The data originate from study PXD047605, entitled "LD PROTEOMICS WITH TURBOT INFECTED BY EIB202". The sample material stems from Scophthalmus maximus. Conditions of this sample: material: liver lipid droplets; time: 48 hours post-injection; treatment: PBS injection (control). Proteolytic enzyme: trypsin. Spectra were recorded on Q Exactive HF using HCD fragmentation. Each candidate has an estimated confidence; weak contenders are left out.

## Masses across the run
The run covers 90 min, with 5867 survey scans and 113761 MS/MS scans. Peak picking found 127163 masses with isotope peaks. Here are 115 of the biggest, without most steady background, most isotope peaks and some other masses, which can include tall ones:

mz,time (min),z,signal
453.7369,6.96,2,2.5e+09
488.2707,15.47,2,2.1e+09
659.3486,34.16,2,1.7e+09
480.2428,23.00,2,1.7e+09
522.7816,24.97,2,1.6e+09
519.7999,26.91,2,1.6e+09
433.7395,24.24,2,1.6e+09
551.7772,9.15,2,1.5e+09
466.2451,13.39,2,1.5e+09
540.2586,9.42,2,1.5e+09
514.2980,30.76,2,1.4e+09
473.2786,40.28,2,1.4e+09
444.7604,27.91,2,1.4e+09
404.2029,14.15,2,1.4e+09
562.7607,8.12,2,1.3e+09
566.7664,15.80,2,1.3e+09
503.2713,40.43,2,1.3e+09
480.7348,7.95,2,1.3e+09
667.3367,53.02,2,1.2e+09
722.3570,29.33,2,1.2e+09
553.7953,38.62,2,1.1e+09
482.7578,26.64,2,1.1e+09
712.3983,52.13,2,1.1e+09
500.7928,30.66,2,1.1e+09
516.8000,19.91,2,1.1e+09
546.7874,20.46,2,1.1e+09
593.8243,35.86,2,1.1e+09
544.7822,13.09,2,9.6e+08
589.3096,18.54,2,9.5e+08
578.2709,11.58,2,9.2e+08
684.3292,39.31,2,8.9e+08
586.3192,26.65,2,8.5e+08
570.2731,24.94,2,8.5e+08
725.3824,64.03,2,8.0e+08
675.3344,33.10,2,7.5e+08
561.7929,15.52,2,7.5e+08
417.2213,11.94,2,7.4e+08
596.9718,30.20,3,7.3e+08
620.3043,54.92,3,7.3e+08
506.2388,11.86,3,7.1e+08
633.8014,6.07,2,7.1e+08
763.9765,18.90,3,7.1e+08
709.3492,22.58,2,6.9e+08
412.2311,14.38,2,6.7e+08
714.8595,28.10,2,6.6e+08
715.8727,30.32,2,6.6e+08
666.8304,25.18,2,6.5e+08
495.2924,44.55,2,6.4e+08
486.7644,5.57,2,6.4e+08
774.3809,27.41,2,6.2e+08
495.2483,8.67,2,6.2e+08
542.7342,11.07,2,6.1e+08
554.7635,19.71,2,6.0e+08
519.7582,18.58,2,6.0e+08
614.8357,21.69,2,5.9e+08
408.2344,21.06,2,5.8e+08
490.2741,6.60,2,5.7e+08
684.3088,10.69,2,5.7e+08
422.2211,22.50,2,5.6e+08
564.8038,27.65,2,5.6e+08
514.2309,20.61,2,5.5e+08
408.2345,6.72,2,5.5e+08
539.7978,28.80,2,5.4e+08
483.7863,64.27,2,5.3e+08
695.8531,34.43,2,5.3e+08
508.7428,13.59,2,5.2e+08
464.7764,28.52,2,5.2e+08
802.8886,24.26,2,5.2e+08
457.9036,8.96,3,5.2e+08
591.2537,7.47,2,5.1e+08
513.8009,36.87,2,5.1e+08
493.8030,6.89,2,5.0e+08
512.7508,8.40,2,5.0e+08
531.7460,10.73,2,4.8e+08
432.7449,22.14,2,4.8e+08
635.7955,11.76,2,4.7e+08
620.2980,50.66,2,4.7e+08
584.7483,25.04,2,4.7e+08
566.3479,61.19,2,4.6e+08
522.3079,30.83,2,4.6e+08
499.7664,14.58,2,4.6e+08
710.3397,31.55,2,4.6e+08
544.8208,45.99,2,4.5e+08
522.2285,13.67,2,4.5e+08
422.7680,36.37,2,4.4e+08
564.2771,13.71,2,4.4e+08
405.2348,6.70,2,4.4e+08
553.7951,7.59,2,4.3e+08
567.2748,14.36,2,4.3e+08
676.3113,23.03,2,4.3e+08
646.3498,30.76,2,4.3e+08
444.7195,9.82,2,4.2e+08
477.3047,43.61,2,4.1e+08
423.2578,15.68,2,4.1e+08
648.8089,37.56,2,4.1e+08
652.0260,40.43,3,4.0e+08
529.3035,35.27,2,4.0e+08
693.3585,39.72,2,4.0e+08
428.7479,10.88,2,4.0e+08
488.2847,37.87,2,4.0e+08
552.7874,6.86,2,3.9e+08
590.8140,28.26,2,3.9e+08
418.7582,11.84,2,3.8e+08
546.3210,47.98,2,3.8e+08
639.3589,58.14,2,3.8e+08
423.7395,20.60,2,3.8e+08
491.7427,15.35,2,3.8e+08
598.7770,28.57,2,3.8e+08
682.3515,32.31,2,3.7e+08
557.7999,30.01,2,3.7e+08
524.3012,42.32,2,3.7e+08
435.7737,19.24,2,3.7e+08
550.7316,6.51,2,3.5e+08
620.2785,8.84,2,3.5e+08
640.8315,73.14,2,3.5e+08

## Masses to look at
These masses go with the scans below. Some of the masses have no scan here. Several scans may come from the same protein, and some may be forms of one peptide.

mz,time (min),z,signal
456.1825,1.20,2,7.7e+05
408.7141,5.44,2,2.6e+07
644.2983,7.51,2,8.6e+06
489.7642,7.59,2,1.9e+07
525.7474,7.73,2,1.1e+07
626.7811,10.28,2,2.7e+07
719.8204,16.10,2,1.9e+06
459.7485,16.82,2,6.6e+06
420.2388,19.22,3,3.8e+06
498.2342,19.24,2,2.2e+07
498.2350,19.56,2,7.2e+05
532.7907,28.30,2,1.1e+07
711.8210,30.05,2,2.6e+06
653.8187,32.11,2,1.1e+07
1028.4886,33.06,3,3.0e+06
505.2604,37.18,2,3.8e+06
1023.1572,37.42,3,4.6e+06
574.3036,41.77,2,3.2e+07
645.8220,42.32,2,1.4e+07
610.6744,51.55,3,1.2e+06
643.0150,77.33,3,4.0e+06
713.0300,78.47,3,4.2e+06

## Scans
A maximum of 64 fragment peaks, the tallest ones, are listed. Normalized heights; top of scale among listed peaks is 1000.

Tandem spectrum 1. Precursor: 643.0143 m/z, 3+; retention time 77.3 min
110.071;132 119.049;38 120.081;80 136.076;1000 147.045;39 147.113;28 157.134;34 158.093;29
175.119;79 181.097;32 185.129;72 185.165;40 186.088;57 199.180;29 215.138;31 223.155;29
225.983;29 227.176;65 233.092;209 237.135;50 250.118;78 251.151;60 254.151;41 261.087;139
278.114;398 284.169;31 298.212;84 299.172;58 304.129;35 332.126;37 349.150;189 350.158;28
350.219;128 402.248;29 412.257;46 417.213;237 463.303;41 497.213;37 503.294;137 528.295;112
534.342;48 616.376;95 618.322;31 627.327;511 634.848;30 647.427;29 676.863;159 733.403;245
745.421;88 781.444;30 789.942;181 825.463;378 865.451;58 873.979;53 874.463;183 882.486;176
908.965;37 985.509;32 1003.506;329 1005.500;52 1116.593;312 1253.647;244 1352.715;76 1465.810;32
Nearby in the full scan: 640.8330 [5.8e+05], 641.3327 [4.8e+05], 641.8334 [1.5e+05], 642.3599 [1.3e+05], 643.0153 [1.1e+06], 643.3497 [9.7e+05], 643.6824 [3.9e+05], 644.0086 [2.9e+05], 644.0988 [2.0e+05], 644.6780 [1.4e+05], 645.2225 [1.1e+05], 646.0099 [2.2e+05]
Ions assigned:
ion	m/z
y1	175.12
y3	402.25
y4	503.29
y5	616.38
y6	745.42
y7	874.46
y8	1003.51
y9	1116.59
y10	1253.65
y10(2+)	627.33
y11	1352.72
y11(2+)	676.86
y12	1465.81
y12(2+)	733.40
y13(2+)	789.94
y14(2+)	825.46
y15(2+)	882.49
b2	278.11
b3	349.15
y1-NH3	158.09
y10-H2O(2+)	618.32
y15-NH3(2+)	873.98
b2-NH3	261.09
b3-NH3	332.13
a2	250.12
AI-CO internal	157.13
AI internal	185.13
NA internal	186.09
IL-CO internal	199.18
LT internal	215.14
HL-CO internal	223.16
IL internal	227.18
VH internal	237.14
HL internal	251.15
AIL internal	298.21
NAI internal	299.17
LVH internal	350.22
NAIL internal	412.26
ILVH internal	463.30
Imm-H	110.07
Imm-Y	136.08
Shortlist:
1. YNAILVHLEEELTNLR	99%

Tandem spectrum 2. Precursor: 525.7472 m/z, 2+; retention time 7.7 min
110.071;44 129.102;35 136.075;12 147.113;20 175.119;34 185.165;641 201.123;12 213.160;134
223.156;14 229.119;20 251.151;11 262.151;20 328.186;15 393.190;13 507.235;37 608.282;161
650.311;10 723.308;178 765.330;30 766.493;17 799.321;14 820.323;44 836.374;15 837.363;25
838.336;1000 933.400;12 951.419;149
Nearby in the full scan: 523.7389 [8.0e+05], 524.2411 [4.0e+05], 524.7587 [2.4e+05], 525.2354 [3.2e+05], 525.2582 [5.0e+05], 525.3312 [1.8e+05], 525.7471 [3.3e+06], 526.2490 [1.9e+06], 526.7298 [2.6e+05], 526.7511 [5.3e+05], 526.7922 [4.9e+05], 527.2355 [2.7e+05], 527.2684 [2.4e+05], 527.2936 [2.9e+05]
Ions assigned:
ion	m/z
y1	175.12
y2	262.15
y3	393.19
y4	507.24
y5	608.28
y6	723.31
y7	838.34
y8	951.42
b2	213.16
b3	328.19
y7-H2O	820.32
y8-H2O	933.40
a2	185.17
ID-CO internal	201.12
ID internal	229.12
Shortlist:
1. VIDDTNMSR	99%

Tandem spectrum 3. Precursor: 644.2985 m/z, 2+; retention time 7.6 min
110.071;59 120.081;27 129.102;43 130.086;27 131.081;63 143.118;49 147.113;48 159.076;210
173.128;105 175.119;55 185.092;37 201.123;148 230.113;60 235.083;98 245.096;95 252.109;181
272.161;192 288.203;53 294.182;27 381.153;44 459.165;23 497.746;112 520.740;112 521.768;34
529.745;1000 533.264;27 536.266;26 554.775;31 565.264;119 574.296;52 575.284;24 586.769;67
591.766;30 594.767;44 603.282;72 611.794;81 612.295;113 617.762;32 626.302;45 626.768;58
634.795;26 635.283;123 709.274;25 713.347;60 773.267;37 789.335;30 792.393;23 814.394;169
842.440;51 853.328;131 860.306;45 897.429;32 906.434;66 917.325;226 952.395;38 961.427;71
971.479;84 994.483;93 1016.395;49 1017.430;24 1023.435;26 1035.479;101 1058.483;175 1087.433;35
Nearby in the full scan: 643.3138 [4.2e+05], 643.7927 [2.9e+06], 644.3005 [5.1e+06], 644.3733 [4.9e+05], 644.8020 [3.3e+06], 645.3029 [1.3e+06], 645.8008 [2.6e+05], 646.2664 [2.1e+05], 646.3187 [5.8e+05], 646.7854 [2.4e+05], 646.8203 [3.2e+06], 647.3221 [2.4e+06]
Ions assigned:
ion	m/z
y1	147.11
y2	294.18
y7	713.35
y8	814.39
y9	961.43
y10	1058.48
y10(2+)	529.75
y11(2+)	565.26
b2	159.08
b3	230.11
y1-H2O	129.10
y1-NH3	130.09
y9-CH4SO	897.43
y10-CH4SO	994.48
y10-CH4SO(2+)	497.75
y10-H2O(2+)	520.74
y11-CH4SO(2+)	533.26
a2	131.08
parent-CH4SO(2+)	612.30
PM(ox) internal	245.10
Imm-F	120.08
Shortlist:
1. SAAPM(ox)TSSSSAFK	99%
Likely co-fragmented peptide: NHENEVM(ox)ELR, charge 2, m/z 643.79; its peaks: y1 175.12, b2 252.11, y2 288.20, b3 381.15, y6 792.39, y7 906.43, y8 1035.48

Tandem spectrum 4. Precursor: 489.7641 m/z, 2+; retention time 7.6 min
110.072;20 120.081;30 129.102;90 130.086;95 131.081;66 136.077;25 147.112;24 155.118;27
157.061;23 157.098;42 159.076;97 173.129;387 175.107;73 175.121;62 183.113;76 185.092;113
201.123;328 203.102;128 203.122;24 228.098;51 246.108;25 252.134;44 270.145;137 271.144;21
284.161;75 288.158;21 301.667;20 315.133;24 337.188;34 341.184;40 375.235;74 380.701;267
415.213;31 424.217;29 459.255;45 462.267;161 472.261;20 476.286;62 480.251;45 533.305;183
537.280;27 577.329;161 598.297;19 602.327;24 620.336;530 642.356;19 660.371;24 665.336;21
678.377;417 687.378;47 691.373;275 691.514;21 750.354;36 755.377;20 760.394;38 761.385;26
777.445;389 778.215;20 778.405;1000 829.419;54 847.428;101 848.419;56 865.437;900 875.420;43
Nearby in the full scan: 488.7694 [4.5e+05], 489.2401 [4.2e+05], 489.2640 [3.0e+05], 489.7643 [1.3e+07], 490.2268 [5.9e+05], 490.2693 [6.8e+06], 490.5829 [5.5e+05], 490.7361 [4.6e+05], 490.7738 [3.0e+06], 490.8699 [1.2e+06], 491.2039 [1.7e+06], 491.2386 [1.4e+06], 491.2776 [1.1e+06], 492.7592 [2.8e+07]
Ions assigned:
ion	m/z
y1	175.12
y3	375.24
y4	462.27
y5	533.31
y6	620.34
y7	691.37
y8	778.41
y9	865.44
b2	201.12
b3	288.16
y6-H2O	602.33
y6-H2O(2+)	301.67
y7-H2O(2+)	337.19
y8-H2O	760.39
y8-NH3	761.39
y8-H2O(2+)	380.70
y9-H2O	847.43
y9-NH3	848.42
y9-H2O(2+)	424.22
b2-H2O	183.11
b3-H2O	270.15
b4-H2O	341.18
a2	173.13
SA-CO internal	131.08
SA internal	159.08
SSA-H2O internal	228.10
SSA internal	246.11
Shortlist:
1. ISSASASSLR	99%
Likely co-fragmented peptide: TTVTTTTVR, charge 2, m/z 490.28; its peaks: b2 203.10, y4 476.29, y5 577.33, y6 678.38, y7 777.45

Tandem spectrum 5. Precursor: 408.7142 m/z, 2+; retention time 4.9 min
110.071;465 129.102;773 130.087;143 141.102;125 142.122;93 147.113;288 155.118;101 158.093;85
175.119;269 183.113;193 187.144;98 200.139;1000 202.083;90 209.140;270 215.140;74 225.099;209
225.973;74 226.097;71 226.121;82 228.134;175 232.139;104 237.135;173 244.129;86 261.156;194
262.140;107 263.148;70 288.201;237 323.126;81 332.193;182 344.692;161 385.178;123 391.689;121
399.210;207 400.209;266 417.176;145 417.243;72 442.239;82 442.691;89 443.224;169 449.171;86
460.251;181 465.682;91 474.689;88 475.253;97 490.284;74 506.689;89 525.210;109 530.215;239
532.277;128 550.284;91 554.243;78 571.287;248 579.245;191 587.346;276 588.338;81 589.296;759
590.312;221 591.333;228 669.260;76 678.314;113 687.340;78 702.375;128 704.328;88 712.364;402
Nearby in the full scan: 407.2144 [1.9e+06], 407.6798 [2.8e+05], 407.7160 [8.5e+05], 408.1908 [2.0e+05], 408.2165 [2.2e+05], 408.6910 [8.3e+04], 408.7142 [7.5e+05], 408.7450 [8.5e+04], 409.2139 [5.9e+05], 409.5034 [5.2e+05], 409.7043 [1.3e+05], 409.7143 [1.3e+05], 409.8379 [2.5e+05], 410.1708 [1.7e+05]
Ions assigned:
ion	m/z
y1	147.11
y2	261.16
y3	332.19
y4	460.25
y5	589.30
y6	702.38
b2	228.13
y1-H2O	129.10
y1-NH3	130.09
y2-NH3	244.13
y4-H2O	442.24
y4-NH3	443.22
y5-H2O	571.29
a2	200.14
Shortlist:
1. NLEQANK	99%

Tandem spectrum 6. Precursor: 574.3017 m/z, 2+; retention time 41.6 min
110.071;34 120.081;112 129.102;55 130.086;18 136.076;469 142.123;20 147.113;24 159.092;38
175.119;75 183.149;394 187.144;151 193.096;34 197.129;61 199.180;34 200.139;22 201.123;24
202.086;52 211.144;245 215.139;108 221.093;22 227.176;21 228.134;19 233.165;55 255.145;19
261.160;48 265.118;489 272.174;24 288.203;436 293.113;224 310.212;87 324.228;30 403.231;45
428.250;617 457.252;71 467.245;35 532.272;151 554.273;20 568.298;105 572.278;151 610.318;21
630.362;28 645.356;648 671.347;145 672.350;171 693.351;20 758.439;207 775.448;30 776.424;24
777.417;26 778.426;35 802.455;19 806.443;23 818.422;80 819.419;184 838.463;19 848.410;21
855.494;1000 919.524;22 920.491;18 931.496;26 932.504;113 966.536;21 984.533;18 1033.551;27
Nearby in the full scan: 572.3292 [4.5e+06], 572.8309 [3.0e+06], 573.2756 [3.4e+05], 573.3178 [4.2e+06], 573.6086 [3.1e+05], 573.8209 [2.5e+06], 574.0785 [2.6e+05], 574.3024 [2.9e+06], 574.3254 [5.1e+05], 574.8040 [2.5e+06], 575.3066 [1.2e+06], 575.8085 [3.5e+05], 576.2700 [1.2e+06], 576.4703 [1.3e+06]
Ions assigned:
ion	m/z
y1	175.12
y2	288.20
y3	403.23
y4	532.27
y5	645.36
y6	758.44
y7	855.49
y7(2+)	428.25
y8	984.53
b2	293.11
y7-NH3	838.46
a2	265.12
PI-CO internal	183.15
II-CO internal	199.18
PI internal	211.14
II internal	227.18
PII internal	324.23
PIIED internal	568.30
Imm-Y	136.08
Shortlist:
1. YEPIIEDLR	99%

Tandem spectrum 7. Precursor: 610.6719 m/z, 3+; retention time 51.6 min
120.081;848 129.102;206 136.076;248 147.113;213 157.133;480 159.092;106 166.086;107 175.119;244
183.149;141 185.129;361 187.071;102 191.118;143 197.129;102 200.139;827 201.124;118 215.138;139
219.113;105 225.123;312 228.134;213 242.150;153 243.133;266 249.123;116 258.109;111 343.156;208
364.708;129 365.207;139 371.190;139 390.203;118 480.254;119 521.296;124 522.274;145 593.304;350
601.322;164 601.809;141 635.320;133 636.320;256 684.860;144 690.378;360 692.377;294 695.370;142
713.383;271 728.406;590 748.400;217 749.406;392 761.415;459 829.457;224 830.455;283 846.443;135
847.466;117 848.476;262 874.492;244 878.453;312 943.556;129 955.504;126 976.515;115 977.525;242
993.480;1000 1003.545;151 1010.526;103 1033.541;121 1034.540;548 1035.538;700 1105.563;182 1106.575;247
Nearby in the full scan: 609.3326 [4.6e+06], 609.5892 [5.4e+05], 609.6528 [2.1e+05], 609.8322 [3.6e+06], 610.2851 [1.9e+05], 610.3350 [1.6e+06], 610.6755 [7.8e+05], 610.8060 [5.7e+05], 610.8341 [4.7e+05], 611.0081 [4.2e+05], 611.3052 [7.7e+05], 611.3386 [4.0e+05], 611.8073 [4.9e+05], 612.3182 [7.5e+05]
Ions assigned:
ion	m/z
y1	147.11
y6	690.38
y7	761.42
y8	874.49
y9	1003.55
b2	242.15
b6	713.38
b8	955.50
y1-H2O	129.10
b2-NH3	225.12
b6-H2O	695.37
Shortlist:
1. QIQTLEIELASQQSLK picked at isotope +1	90%

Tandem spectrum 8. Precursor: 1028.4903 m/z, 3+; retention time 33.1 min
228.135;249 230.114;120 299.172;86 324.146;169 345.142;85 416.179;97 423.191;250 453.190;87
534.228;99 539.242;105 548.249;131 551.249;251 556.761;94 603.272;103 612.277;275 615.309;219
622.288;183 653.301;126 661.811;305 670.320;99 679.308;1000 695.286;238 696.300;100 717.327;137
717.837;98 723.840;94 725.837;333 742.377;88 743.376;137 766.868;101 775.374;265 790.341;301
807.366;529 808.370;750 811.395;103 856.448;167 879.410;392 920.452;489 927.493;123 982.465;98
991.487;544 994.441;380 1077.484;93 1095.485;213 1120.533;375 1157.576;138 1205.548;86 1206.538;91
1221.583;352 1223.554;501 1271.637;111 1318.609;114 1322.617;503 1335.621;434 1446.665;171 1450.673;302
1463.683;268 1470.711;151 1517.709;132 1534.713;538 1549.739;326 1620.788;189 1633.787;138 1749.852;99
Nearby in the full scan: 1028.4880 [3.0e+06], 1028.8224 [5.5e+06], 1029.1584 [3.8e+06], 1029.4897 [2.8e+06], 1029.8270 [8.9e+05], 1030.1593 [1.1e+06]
Ions assigned:
ion	m/z
y3	423.19
y4	551.25
y5	622.29
y6	679.31
y7	807.37
y8	920.45
y9	991.49
y10	1120.53
y11	1221.58
y12	1335.62
y13	1463.68
y14	1534.71
y15	1633.79
b2	324.15
b3	453.19
b5	695.29
b6	808.37
b7	879.41
b8	994.44
b9	1095.49
b9(2+)	548.25
b10	1223.55
b10(2+)	612.28
b11	1322.62
b11(2+)	661.81
b12	1450.67
b12(2+)	725.84
b13	1549.74
b13(2+)	775.37
b14	1620.79
b17(2+)	982.47
y4-NH3	534.23
y6-CH4SO	615.31
y7-NH3	790.34
y8-CH4SO	856.45
y9-CH4SO	927.49
y11-CH4SO	1157.58
y12-NH3	1318.61
y13-NH3	1446.67
y13-NH3(2+)	723.84
y14-CH4SO	1470.71
y14-NH3	1517.71
b9-H2O	1077.48
b9-H2O(2+)	539.24
b10-H2O	1205.55
b10-H2O(2+)	603.27
b11-NH3(2+)	653.30
b12-NH3(2+)	717.33
b13-NH3(2+)	766.87
QV internal	228.14
TQ internal	230.11
QVA internal	299.17
DTQ internal	345.14
ADTQ internal	416.18
Shortlist:
1. WHENQIADTQVQVAQNTEALQGAQM(ox)EK	98%

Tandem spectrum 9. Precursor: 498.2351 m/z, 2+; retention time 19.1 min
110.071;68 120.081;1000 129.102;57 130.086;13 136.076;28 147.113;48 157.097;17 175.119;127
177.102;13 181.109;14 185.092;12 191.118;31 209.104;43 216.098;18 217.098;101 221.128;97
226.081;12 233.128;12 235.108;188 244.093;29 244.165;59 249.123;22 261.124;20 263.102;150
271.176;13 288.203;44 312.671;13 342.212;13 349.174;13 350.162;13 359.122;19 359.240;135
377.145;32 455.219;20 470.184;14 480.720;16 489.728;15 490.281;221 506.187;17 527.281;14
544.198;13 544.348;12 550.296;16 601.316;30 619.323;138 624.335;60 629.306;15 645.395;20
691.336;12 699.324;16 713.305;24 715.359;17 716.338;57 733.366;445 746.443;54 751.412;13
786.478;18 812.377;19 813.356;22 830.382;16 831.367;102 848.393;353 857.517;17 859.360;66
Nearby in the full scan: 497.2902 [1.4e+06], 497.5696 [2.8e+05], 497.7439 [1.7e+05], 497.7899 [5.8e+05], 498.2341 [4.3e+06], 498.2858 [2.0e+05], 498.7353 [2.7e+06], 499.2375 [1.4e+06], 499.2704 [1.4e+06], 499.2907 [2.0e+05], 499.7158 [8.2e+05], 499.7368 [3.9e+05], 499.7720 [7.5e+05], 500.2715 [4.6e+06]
Ions assigned:
ion	m/z
y1	175.12
y2	288.20
y3	359.24
y4	490.28
y5	619.32
y6	733.37
y7	848.39
b2	263.10
b3	377.15
b4	506.19
y2-NH3	271.18
y3-NH3	342.21
y5-H2O	601.32
y6-H2O	715.36
y6-NH3	716.34
y7-H2O	830.38
y7-NH3	831.37
a2	235.11
NE-CO internal	216.10
NE-H2O internal	226.08
NE internal	244.09
DNE internal	359.12
Imm-F	120.08
Shortlist:
1. FDNEMAIR	99%

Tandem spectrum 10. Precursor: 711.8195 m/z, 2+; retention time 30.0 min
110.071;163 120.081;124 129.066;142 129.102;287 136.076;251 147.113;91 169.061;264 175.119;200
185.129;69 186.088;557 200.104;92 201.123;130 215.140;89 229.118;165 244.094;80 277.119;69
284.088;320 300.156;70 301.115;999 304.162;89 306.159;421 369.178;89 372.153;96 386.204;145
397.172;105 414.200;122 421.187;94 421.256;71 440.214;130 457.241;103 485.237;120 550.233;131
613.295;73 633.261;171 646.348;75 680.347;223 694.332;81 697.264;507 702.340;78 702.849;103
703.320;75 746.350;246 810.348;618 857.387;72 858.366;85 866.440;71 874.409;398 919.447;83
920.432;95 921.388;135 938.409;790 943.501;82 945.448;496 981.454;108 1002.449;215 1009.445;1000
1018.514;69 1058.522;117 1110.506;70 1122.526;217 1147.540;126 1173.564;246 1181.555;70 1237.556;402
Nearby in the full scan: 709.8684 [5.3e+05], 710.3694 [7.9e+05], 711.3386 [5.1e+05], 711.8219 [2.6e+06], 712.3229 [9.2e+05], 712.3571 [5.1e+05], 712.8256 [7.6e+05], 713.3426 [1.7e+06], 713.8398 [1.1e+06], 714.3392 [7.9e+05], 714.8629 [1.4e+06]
Ions assigned:
ion	m/z
y1	175.12
y2	306.16
y3	421.19
y4	550.23
y5	697.26
y6	810.35
y7	938.41
y8	1009.45
y9	1122.53
y10	1237.56
b2	186.09
b3	301.12
b4	414.20
b5	485.24
b6	613.30
b9	1002.45
y6-CH4SO	746.35
y7-CH4SO	874.41
y7-NH3	921.39
y8-CH4SO	945.45
y10-CH4SO	1173.56
b2-NH3	169.06
b3-NH3	284.09
b4-NH3	397.17
a4	386.20
a5	457.24
LA internal	185.13
AQ internal	200.10
DL-CO internal	201.12
DL internal	229.12
QD internal	244.09
DLA internal	300.16
Shortlist:
1. GQDLAQIM(ox)EDMR	99%

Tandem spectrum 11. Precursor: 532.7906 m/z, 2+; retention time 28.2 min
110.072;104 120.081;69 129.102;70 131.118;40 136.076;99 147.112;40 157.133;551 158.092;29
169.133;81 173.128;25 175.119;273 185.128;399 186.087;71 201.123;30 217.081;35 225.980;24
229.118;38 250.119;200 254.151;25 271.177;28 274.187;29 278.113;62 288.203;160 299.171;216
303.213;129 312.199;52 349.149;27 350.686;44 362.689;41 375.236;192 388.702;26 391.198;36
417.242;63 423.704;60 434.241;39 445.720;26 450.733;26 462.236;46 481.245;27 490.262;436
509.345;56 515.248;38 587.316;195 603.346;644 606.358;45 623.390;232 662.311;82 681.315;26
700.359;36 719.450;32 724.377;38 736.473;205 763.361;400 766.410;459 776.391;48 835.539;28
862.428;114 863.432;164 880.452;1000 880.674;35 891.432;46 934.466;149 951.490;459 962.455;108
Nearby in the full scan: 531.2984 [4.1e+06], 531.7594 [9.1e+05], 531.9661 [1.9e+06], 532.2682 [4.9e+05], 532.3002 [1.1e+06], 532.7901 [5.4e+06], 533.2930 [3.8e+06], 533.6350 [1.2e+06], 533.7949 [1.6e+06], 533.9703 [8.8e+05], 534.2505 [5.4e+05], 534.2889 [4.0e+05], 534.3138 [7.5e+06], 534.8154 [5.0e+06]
Ions assigned:
ion	m/z
y1	175.12
y2	274.19
y3	375.24
y4	490.26
y5	603.35
y6	766.41
y7	880.45
y8	951.49
b2	185.13
b3	299.17
b4	462.24
y1-NH3	158.09
y7-NH3	863.43
y8-NH3	934.47
a2	157.13
a3	271.18
a4	434.24
TV-CO internal	173.13
AN internal	186.09
TV internal	201.12
DT internal	217.08
LD internal	229.12
NY-CO internal	250.12
NY internal	278.11
ANY internal	349.15
NYL internal	391.20
Imm-Y	136.08
Shortlist:
1. LANYLDTVR	99%

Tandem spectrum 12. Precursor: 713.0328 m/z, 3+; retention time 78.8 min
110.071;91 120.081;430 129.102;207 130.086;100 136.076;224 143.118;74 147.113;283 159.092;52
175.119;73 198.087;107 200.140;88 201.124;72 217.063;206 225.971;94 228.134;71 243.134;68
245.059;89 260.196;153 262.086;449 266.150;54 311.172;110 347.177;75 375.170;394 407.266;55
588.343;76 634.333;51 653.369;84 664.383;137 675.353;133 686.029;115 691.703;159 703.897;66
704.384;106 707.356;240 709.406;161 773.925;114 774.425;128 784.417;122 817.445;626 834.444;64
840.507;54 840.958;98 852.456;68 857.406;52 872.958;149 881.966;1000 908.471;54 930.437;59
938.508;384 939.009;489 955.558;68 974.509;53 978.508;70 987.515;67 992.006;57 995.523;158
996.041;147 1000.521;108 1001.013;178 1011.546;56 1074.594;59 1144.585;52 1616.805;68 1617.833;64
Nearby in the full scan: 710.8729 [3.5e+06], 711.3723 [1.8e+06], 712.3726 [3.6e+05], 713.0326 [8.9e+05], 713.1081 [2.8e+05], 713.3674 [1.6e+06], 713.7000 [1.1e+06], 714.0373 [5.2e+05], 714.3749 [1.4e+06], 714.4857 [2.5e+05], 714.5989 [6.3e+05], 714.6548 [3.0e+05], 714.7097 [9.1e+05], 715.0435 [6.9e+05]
Ions assigned:
ion	m/z
y1	147.11
y2	260.20
y3	407.27
y10(2+)	588.34
y12(2+)	709.41
y13(2+)	773.93
y14(2+)	817.45
y15(2+)	881.97
y16(2+)	938.51
y17(2+)	995.52
b2	262.09
b3	375.17
y1-H2O	129.10
y1-NH3	130.09
y15-H2O(2+)	872.96
b2-CH4SO	198.09
b2-NH3	245.06
b3-CH4SO	311.17
b15-NH3(2+)	857.41
b16-H2O(2+)	930.44
a3	347.18
parent-CH4SO(3+)	691.70
parent-NH3(3+)	707.36
NI-CO internal	200.14
NI internal	228.13
IE internal	243.13
Imm-F	120.08
y13(2+) 13C	774.43
y16(2+) 13C	939.01
Shortlist:
1. M(ox)NIESEIEAVREELAFLK	99%

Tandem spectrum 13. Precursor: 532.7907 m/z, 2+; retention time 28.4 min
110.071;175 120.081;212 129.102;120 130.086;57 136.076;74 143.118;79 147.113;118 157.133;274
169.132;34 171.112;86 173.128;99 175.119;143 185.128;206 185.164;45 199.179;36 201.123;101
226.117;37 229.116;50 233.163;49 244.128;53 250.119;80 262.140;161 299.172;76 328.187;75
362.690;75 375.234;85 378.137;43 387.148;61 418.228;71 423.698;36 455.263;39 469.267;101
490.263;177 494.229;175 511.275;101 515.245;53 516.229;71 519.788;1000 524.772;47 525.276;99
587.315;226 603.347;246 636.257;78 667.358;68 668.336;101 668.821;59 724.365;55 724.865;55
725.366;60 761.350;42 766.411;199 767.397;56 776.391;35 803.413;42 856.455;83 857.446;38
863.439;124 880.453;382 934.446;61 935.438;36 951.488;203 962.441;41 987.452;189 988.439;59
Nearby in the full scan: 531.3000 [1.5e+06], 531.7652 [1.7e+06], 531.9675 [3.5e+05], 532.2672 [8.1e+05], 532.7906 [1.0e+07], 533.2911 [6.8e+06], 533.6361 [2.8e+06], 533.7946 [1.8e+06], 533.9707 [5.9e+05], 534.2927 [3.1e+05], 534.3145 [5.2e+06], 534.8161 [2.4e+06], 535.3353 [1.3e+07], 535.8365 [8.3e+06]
The same precursor as scan 11 and at about the same time. Shared peaks include scan 11's b3, y1, y3, y4, y5, y6, y7 and y8.
Ions assigned:
ion	m/z
y1	175.12
y3	375.23
y4	490.26
y5	603.35
y6	766.41
y7	880.45
y8	951.49
b2	185.13
b3	299.17
a2	157.13
Imm-Y	136.08
Shortlist:
1. LANYLDTVR	99%

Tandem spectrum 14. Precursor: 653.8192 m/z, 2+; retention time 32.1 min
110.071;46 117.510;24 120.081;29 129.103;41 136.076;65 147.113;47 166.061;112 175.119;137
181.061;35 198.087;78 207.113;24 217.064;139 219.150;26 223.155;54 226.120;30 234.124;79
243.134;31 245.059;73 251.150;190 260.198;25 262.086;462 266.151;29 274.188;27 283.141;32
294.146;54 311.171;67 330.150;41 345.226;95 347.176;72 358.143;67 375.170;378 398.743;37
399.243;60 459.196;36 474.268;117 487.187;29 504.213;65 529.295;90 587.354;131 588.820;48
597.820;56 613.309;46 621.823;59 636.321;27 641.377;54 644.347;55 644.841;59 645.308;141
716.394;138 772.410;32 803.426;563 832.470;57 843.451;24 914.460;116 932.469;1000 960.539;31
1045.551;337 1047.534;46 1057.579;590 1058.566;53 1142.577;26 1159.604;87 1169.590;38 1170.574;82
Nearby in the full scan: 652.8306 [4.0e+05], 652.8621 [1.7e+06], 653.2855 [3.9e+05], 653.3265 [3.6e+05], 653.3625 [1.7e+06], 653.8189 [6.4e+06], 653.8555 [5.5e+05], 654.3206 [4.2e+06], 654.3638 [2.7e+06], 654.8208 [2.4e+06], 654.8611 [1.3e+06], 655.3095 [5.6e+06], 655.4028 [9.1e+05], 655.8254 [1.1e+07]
Ions assigned:
ion	m/z
y1	175.12
y2	274.19
y3	345.23
y4	474.27
y5	587.35
y6	716.39
y7	803.43
y8	932.47
y9	1045.55
y10	1159.60
b2	262.09
b3	375.17
b4	504.21
y8-H2O	914.46
y10-NH3	1142.58
b2-CH4SO	198.09
b2-NH3	245.06
b3-CH4SO	311.17
b3-NH3	358.14
b4-NH3	487.19
a3	347.18
parent-CH4SO(2+)	621.82
parent-NH3(2+)	645.31
IE internal	243.13
Shortlist:
1. M(ox)NIESEIEAVR	99%

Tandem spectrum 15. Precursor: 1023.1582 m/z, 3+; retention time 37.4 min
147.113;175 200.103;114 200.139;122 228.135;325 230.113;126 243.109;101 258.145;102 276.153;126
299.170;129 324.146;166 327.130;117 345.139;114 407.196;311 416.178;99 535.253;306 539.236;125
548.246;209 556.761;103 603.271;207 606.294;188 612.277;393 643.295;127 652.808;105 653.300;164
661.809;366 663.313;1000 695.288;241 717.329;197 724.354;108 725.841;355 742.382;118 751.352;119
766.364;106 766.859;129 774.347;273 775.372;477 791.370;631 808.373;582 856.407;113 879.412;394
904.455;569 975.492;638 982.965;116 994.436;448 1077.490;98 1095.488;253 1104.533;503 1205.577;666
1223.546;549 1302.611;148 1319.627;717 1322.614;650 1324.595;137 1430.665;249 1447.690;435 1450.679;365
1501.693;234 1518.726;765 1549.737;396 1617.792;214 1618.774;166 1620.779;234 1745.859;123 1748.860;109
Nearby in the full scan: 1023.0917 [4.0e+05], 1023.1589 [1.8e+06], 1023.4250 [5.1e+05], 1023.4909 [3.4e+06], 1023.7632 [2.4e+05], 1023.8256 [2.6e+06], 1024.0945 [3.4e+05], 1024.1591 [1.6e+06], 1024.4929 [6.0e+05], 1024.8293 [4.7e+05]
Compared with scan 8, this peptide measures about 16.00 Da lighter. The peaks in common include scan 8's b10(2+), b11, b11(2+), b12, b12(2+), b13, b13(2+) and b14. Moved by the same mass: scan 8's y3 to 407.20, y4 to 535.25, y5 to 606.29, y6 to 663.31, y7 to 791.37.
Ions assigned:
ion	m/z
y1	147.11
y2	276.15
y3	407.20
y4	535.25
y5	606.29
y6	663.31
y7	791.37
y8	904.46
y9	975.49
y10	1104.53
y11	1205.58
y12	1319.63
y13	1447.69
y13(2+)	724.35
y14	1518.73
y15	1617.79
y16	1745.86
b2	324.15
b5	695.29
b6	808.37
b7	879.41
b8	994.44
b9	1095.49
b9(2+)	548.25
b10	1223.55
b10(2+)	612.28
b11	1322.61
b11(2+)	661.81
b12	1450.68
b12(2+)	725.84
b13	1549.74
b13(2+)	775.37
b14	1620.78
y2-H2O	258.15
y7-NH3	774.35
y12-NH3	1302.61
y13-NH3	1430.67
y14-NH3	1501.69
y14-NH3(2+)	751.35
b9-H2O(2+)	539.24
b10-H2O(2+)	603.27
b11-H2O(2+)	652.81
b11-NH3(2+)	653.30
b12-NH3(2+)	717.33
b13-H2O(2+)	766.36
b13-NH3(2+)	766.86
AQ internal	200.10
QV-CO internal	200.14
QV internal	228.14
TQ internal	230.11
NQ internal	243.11
QVA internal	299.17
DTQ-H2O internal	327.13
DTQ internal	345.14
ADTQ internal	416.18
Shortlist:
1. WHENQIADTQVQVAQNTEALQGAQMEK	98%

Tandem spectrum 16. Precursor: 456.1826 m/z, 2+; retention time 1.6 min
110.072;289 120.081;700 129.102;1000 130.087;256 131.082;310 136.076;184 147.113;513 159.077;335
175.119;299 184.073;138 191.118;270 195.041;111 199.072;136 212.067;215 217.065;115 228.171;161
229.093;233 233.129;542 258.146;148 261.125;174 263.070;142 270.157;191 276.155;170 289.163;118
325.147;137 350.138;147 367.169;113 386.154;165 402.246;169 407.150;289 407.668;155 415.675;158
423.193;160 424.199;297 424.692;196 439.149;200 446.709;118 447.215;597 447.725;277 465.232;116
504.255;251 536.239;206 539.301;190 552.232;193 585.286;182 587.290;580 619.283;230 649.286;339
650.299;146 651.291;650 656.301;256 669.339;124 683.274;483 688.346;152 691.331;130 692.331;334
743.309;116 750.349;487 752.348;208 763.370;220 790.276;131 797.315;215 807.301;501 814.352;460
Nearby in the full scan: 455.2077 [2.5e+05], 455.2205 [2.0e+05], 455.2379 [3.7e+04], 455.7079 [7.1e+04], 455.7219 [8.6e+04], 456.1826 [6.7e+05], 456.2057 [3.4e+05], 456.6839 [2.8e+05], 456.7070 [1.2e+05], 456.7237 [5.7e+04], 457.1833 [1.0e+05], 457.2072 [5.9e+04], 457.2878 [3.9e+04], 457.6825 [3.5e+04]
Ions assigned:
ion	m/z
y1	147.11
y2	276.16
y3	423.19
y4	552.23
y5	683.27
y6	797.32
b2	229.09
y1-H2O	129.10
y1-NH3	130.09
y2-H2O	258.15
b2-NH3	212.07
Shortlist:
1. NNMEM(ox)EK	90%
2. NNM(ox)EMEK	5%
Localization is not certain.

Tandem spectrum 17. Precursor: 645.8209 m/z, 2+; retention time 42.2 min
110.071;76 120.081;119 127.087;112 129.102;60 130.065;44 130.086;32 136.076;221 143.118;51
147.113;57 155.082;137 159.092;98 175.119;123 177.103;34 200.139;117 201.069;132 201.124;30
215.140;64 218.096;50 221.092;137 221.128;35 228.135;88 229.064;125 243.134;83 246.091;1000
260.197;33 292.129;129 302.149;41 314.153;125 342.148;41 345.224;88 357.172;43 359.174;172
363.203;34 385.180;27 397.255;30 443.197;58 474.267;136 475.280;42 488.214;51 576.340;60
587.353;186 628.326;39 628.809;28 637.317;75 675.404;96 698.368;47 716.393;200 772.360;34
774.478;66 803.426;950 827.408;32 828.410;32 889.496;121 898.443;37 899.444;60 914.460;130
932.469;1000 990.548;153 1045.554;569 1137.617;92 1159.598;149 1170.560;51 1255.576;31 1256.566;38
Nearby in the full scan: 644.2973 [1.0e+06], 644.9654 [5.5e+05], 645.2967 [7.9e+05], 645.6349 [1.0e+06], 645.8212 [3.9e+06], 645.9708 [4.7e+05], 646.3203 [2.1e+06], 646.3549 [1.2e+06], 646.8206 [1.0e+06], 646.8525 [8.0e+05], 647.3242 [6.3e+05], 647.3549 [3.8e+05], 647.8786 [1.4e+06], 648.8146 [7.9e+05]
Compared with scan 14, this peptide measures about 16.00 Da lighter. The peaks in common include scan 14's y3, y4, y5, y6, y7, y8, y9 and y10. Moved by the same mass: scan 14's b2 to 246.09, b3 to 359.17, b4 to 488.21.
Ions assigned:
ion	m/z
y1	175.12
y3	345.22
y4	474.27
y5	587.35
y6	716.39
y7	803.43
y8	932.47
y9	1045.55
y10	1159.60
b2	246.09
b3	359.17
b4	488.21
y8-H2O	914.46
b2-NH3	229.06
b3-NH3	342.15
a2	218.10
NI-CO internal	200.14
IE-CO internal	215.14
NI internal	228.14
IE internal	243.13
Shortlist:
1. MNIESEIEAVR	99%
Likely co-fragmented peptide: GPFTDVVTTNLK, charge 2, m/z 646.35; its peaks: y1 147.11, b2 155.08, y2 260.20, b3 302.15, y5 576.34, y6 675.40, y8 889.50, y9 990.55, y10 1137.62

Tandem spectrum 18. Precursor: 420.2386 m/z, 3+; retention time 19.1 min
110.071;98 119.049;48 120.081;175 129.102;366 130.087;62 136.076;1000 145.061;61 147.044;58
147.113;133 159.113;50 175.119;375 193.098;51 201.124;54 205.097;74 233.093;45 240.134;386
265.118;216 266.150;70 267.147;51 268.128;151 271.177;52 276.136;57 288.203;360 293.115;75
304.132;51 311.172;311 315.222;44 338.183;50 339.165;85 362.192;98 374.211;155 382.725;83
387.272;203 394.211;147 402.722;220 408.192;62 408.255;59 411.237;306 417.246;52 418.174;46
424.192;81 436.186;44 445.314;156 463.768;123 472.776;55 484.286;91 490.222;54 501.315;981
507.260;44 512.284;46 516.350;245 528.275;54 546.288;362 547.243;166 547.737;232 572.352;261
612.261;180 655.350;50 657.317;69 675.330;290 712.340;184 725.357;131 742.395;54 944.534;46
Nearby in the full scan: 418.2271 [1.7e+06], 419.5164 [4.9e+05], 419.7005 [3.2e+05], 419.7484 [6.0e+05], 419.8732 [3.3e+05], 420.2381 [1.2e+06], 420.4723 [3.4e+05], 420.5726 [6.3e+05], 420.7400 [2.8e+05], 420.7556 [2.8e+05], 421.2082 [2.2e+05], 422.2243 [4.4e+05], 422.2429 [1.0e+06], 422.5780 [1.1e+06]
Ions assigned:
ion	m/z
y1	147.11
y4	445.31
y5	516.35
y6(2+)	315.22
y8(2+)	408.26
y9	944.53
y9(2+)	472.78
y1-H2O	129.10
y1-NH3	130.09
y9-H2O(2+)	463.77
b6-H2O	612.26
b7-H2O	725.36
Shortlist:
1. QSVEADIAGLKK	90%

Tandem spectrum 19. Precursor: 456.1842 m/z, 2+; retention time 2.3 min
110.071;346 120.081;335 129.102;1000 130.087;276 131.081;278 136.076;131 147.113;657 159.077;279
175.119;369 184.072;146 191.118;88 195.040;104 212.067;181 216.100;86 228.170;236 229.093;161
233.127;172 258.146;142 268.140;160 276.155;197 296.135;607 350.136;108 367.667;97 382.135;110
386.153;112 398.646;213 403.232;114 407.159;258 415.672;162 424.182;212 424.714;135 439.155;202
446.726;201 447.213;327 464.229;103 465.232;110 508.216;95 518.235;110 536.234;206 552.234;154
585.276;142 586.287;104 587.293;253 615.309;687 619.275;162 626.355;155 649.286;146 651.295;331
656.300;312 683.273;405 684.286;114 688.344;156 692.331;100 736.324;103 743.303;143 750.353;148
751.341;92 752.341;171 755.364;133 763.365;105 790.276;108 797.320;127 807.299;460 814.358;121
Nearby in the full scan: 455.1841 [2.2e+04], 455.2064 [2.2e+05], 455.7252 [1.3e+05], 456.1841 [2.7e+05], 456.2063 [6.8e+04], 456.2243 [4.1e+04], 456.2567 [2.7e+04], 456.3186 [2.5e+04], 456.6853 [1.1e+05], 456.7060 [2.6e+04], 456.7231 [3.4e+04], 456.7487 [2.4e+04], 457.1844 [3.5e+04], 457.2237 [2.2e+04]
Ions assigned:
ion	m/z
y1	147.11
y2	276.16
y4	552.23
y5	683.27
y6	797.32
b2	229.09
y1-H2O	129.10
y1-NH3	130.09
y2-H2O	258.15
y5-CH4SO	619.28
b2-NH3	212.07
parent-CH4SO(2+)	424.18
Shortlist:
1. NNMEM(ox)EK	50%
2. NNM(ox)EMEK	50%
Localization is not certain.

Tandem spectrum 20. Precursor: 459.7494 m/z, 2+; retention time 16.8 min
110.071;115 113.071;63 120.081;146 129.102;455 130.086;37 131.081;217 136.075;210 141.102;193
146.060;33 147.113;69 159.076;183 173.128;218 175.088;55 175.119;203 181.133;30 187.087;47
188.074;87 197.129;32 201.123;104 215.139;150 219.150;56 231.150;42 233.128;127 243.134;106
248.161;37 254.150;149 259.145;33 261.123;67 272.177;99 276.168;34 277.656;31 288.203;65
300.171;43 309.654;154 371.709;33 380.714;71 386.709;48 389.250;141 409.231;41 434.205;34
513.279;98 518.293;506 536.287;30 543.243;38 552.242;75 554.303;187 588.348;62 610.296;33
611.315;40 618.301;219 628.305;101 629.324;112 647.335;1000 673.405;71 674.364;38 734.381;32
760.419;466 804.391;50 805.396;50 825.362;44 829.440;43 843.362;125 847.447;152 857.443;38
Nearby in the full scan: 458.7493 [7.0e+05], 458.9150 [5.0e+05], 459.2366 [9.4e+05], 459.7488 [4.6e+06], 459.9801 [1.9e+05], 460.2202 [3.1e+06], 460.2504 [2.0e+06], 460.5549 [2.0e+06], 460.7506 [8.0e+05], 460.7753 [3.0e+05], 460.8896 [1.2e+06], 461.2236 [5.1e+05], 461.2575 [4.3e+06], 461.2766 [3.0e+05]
Ions assigned:
ion	m/z
y1	175.12
y2	288.20
y3	389.25
y4	518.29
y5	647.34
y6	760.42
y6(2+)	380.71
y7	847.45
b2	159.08
y5-H2O	629.32
y6-H2O(2+)	371.71
y7-H2O	829.44
b3-H2O	254.15
a2	131.08
SL-CO internal	173.13
TL-H2O internal	197.13
SL internal	201.12
TL internal	215.14
LE internal	243.13
Shortlist:
1. ASLEETLR	99%

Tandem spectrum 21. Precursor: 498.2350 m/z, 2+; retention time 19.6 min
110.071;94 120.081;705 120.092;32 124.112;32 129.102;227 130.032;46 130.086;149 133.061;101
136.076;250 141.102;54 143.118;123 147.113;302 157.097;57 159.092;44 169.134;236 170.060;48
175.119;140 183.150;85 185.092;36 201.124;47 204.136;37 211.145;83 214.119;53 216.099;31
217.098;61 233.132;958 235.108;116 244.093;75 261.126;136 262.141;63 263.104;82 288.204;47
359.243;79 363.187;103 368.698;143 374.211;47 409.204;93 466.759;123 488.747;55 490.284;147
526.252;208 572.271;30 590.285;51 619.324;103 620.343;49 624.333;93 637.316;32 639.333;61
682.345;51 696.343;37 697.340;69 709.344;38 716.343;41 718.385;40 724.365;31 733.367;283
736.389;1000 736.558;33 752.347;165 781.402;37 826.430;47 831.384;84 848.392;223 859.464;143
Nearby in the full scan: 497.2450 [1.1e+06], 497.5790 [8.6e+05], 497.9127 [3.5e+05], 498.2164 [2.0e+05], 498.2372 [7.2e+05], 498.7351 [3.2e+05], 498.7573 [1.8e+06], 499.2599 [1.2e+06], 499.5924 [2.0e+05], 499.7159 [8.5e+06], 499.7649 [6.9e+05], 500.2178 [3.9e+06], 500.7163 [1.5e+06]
Same precursor as scan 9 and at about the same time. Recurring here: scan 9's b2, y1, y2, y3, y4, y5, y6 and y7.
Ions assigned:
ion	m/z
y1	175.12
y2	288.20
y3	359.24
y4	490.28
y5	619.32
y6	733.37
y7	848.39
b2	263.10
y6-NH3	716.34
a2	235.11
Imm-F	120.08
Shortlist:
1. FDNEMAIR	99%

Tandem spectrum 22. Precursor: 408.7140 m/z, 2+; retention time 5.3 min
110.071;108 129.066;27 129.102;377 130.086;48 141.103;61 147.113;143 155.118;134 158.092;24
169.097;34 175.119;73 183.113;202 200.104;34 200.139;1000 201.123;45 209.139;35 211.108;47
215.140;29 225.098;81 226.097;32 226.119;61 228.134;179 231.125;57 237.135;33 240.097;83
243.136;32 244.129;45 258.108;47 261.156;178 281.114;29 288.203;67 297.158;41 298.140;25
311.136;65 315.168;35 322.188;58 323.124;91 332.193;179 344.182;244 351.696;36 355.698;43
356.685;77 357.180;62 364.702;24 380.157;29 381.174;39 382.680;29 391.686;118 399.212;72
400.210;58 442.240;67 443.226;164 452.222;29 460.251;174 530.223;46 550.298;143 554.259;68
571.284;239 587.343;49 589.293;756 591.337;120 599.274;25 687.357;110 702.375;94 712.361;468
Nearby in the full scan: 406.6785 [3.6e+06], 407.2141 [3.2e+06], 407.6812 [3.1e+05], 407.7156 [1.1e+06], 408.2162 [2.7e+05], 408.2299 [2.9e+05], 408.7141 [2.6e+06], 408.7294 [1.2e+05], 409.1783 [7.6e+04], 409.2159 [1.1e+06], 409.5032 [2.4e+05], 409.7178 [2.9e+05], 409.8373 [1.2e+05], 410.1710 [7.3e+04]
The same precursor as scan 5 and at about the same time. Shared peaks include that scan's b2, y1, y2, y3, y4, y5 and y6.
Ions assigned:
ion	m/z
y1	147.11
y2	261.16
y3	332.19
y4	460.25
y5	589.29
y6	702.38
y6(2+)	351.70
b2	228.13
b3	357.18
y1-H2O	129.10
y1-NH3	130.09
y2-NH3	244.13
y3-NH3	315.17
y4-H2O	442.24
y4-NH3	443.23
y5-H2O	571.28
b2-NH3	211.11
a2	200.14
QA internal	200.10
LE-CO internal	215.14
EQ-H2O internal	240.10
LE internal	243.14
EQ internal	258.11
Shortlist:
1. NLEQANK	99%

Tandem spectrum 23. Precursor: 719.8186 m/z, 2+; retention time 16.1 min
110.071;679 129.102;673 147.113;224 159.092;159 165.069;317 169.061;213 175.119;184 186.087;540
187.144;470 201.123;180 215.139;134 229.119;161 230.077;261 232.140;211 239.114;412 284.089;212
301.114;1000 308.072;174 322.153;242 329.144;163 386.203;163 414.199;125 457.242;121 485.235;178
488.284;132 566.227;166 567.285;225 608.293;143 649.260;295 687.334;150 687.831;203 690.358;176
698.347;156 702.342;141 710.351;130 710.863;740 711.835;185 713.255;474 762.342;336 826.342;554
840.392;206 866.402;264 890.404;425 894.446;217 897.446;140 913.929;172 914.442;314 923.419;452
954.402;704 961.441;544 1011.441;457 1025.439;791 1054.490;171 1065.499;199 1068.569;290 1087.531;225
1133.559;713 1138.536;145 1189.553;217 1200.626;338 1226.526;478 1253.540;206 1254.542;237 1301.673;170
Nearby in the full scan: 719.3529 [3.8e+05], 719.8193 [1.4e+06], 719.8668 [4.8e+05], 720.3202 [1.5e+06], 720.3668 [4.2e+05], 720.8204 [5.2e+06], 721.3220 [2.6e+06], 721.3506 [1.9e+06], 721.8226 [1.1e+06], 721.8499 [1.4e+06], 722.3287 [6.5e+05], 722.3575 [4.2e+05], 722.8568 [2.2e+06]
Compared with scan 10, this peptide measures about 16.00 Da heavier. The peaks in common include scan 10's b2, b3, b4, b5 and y1. Moved by the same mass: that scan's y2 to 322.15, y4 to 566.23, y5 to 713.26, y6 to 826.34, y7 to 954.40.
Ions assigned:
ion	m/z
y1	175.12
y2	322.15
y4	566.23
y5	713.26
y6	826.34
y7	954.40
y8	1025.44
y9	1138.54
y10	1253.54
b2	186.09
b3	301.11
b4	414.20
b5	485.24
y5-CH4SO	649.26
y6-CH4SO	762.34
y7-CH4SO	890.40
y8-CH4SO	961.44
y10-CH4SO	1189.55
b2-NH3	169.06
b3-NH3	284.09
a4	386.20
a5	457.24
y10 13C	1254.54
Shortlist:
1. GQDLAQIM(ox)EDM(ox)R	99%

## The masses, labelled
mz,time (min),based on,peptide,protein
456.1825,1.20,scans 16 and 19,NNMEM(ox)EK (site uncertain),Putative keratin type I cytoskeletal 18-like isoform 2 (A0A2U9BH55)
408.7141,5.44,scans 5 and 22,NLEQANK,Putative keratin type I cytoskeletal 18-like isoform 2 (A0A2U9BH55)
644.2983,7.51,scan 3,SAAPM(ox)TSSSSAFK,Putative keratin type I cytoskeletal 18-like isoform 2 (A0A2U9BH55)
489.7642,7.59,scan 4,ISSASASSLR,Putative keratin type I cytoskeletal 18-like isoform 2 (A0A2U9BH55)
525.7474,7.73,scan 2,VIDDTNMSR,Putative keratin type I cytoskeletal 18-like isoform 2 (A0A2U9BH55)
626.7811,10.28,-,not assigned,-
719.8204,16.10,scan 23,GQDLAQIM(ox)EDM(ox)R,Putative keratin type I cytoskeletal 18-like isoform 2 (A0A2U9BH55)
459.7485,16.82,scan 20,ASLEETLR,Putative keratin type I cytoskeletal 18-like isoform 2 (A0A2U9BH55)
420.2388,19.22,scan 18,QSVEADIAGLKK,Putative keratin type I cytoskeletal 18-like isoform 2 (A0A2U9BH55)
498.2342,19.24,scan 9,FDNEMAIR,Putative keratin type I cytoskeletal 18-like isoform 2 (A0A2U9BH55)
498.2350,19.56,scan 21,FDNEMAIR,Putative keratin type I cytoskeletal 18-like isoform 2 (A0A2U9BH55)
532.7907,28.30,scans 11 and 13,LANYLDTVR,Putative keratin type I cytoskeletal 18-like isoform 2 (A0A2U9BH55)
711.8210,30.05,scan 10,GQDLAQIM(ox)EDMR,Putative keratin type I cytoskeletal 18-like isoform 2 (A0A2U9BH55)
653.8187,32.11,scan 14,M(ox)NIESEIEAVR,Putative keratin type I cytoskeletal 18-like isoform 2 (A0A2U9BH55)
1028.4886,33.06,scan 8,WHENQIADTQVQVAQNTEALQGAQM(ox)EK,Putative keratin type I cytoskeletal 18-like isoform 2 (A0A2U9BH55)
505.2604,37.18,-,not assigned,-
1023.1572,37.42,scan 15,WHENQIADTQVQVAQNTEALQGAQMEK,Putative keratin type I cytoskeletal 18-like isoform 2 (A0A2U9BH55)
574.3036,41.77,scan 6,YEPIIEDLR,Putative keratin type I cytoskeletal 18-like isoform 2 (A0A2U9BH55)
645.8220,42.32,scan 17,MNIESEIEAVR,Putative keratin type I cytoskeletal 18-like isoform 2 (A0A2U9BH55)
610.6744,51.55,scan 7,QIQTLEIELASQQSLK picked at isotope +1,Putative keratin type I cytoskeletal 18-like isoform 2 (A0A2U9BH55)
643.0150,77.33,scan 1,YNAILVHLEEELTNLR,Putative keratin type I cytoskeletal 18-like isoform 2 (A0A2U9BH55)
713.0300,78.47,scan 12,M(ox)NIESEIEAVREELAFLK,Putative keratin type I cytoskeletal 18-like isoform 2 (A0A2U9BH55)

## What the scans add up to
- Scans 1, 2, 3, 4, 5, 6, 7, 8, 9, 10, 11, 12, 13, 14, 15, 16, 17, 18, 19, 20, 21, 22 and 23: 16 peptides of Putative keratin type I cytoskeletal 18-like isoform 2 (LOC118309093, A0A2U9BH55). These scans cover residues 37-59, 102-117, 140-148, 179-225, 253-264, 281-307, 313-336 and 342-364 of its 413 residues.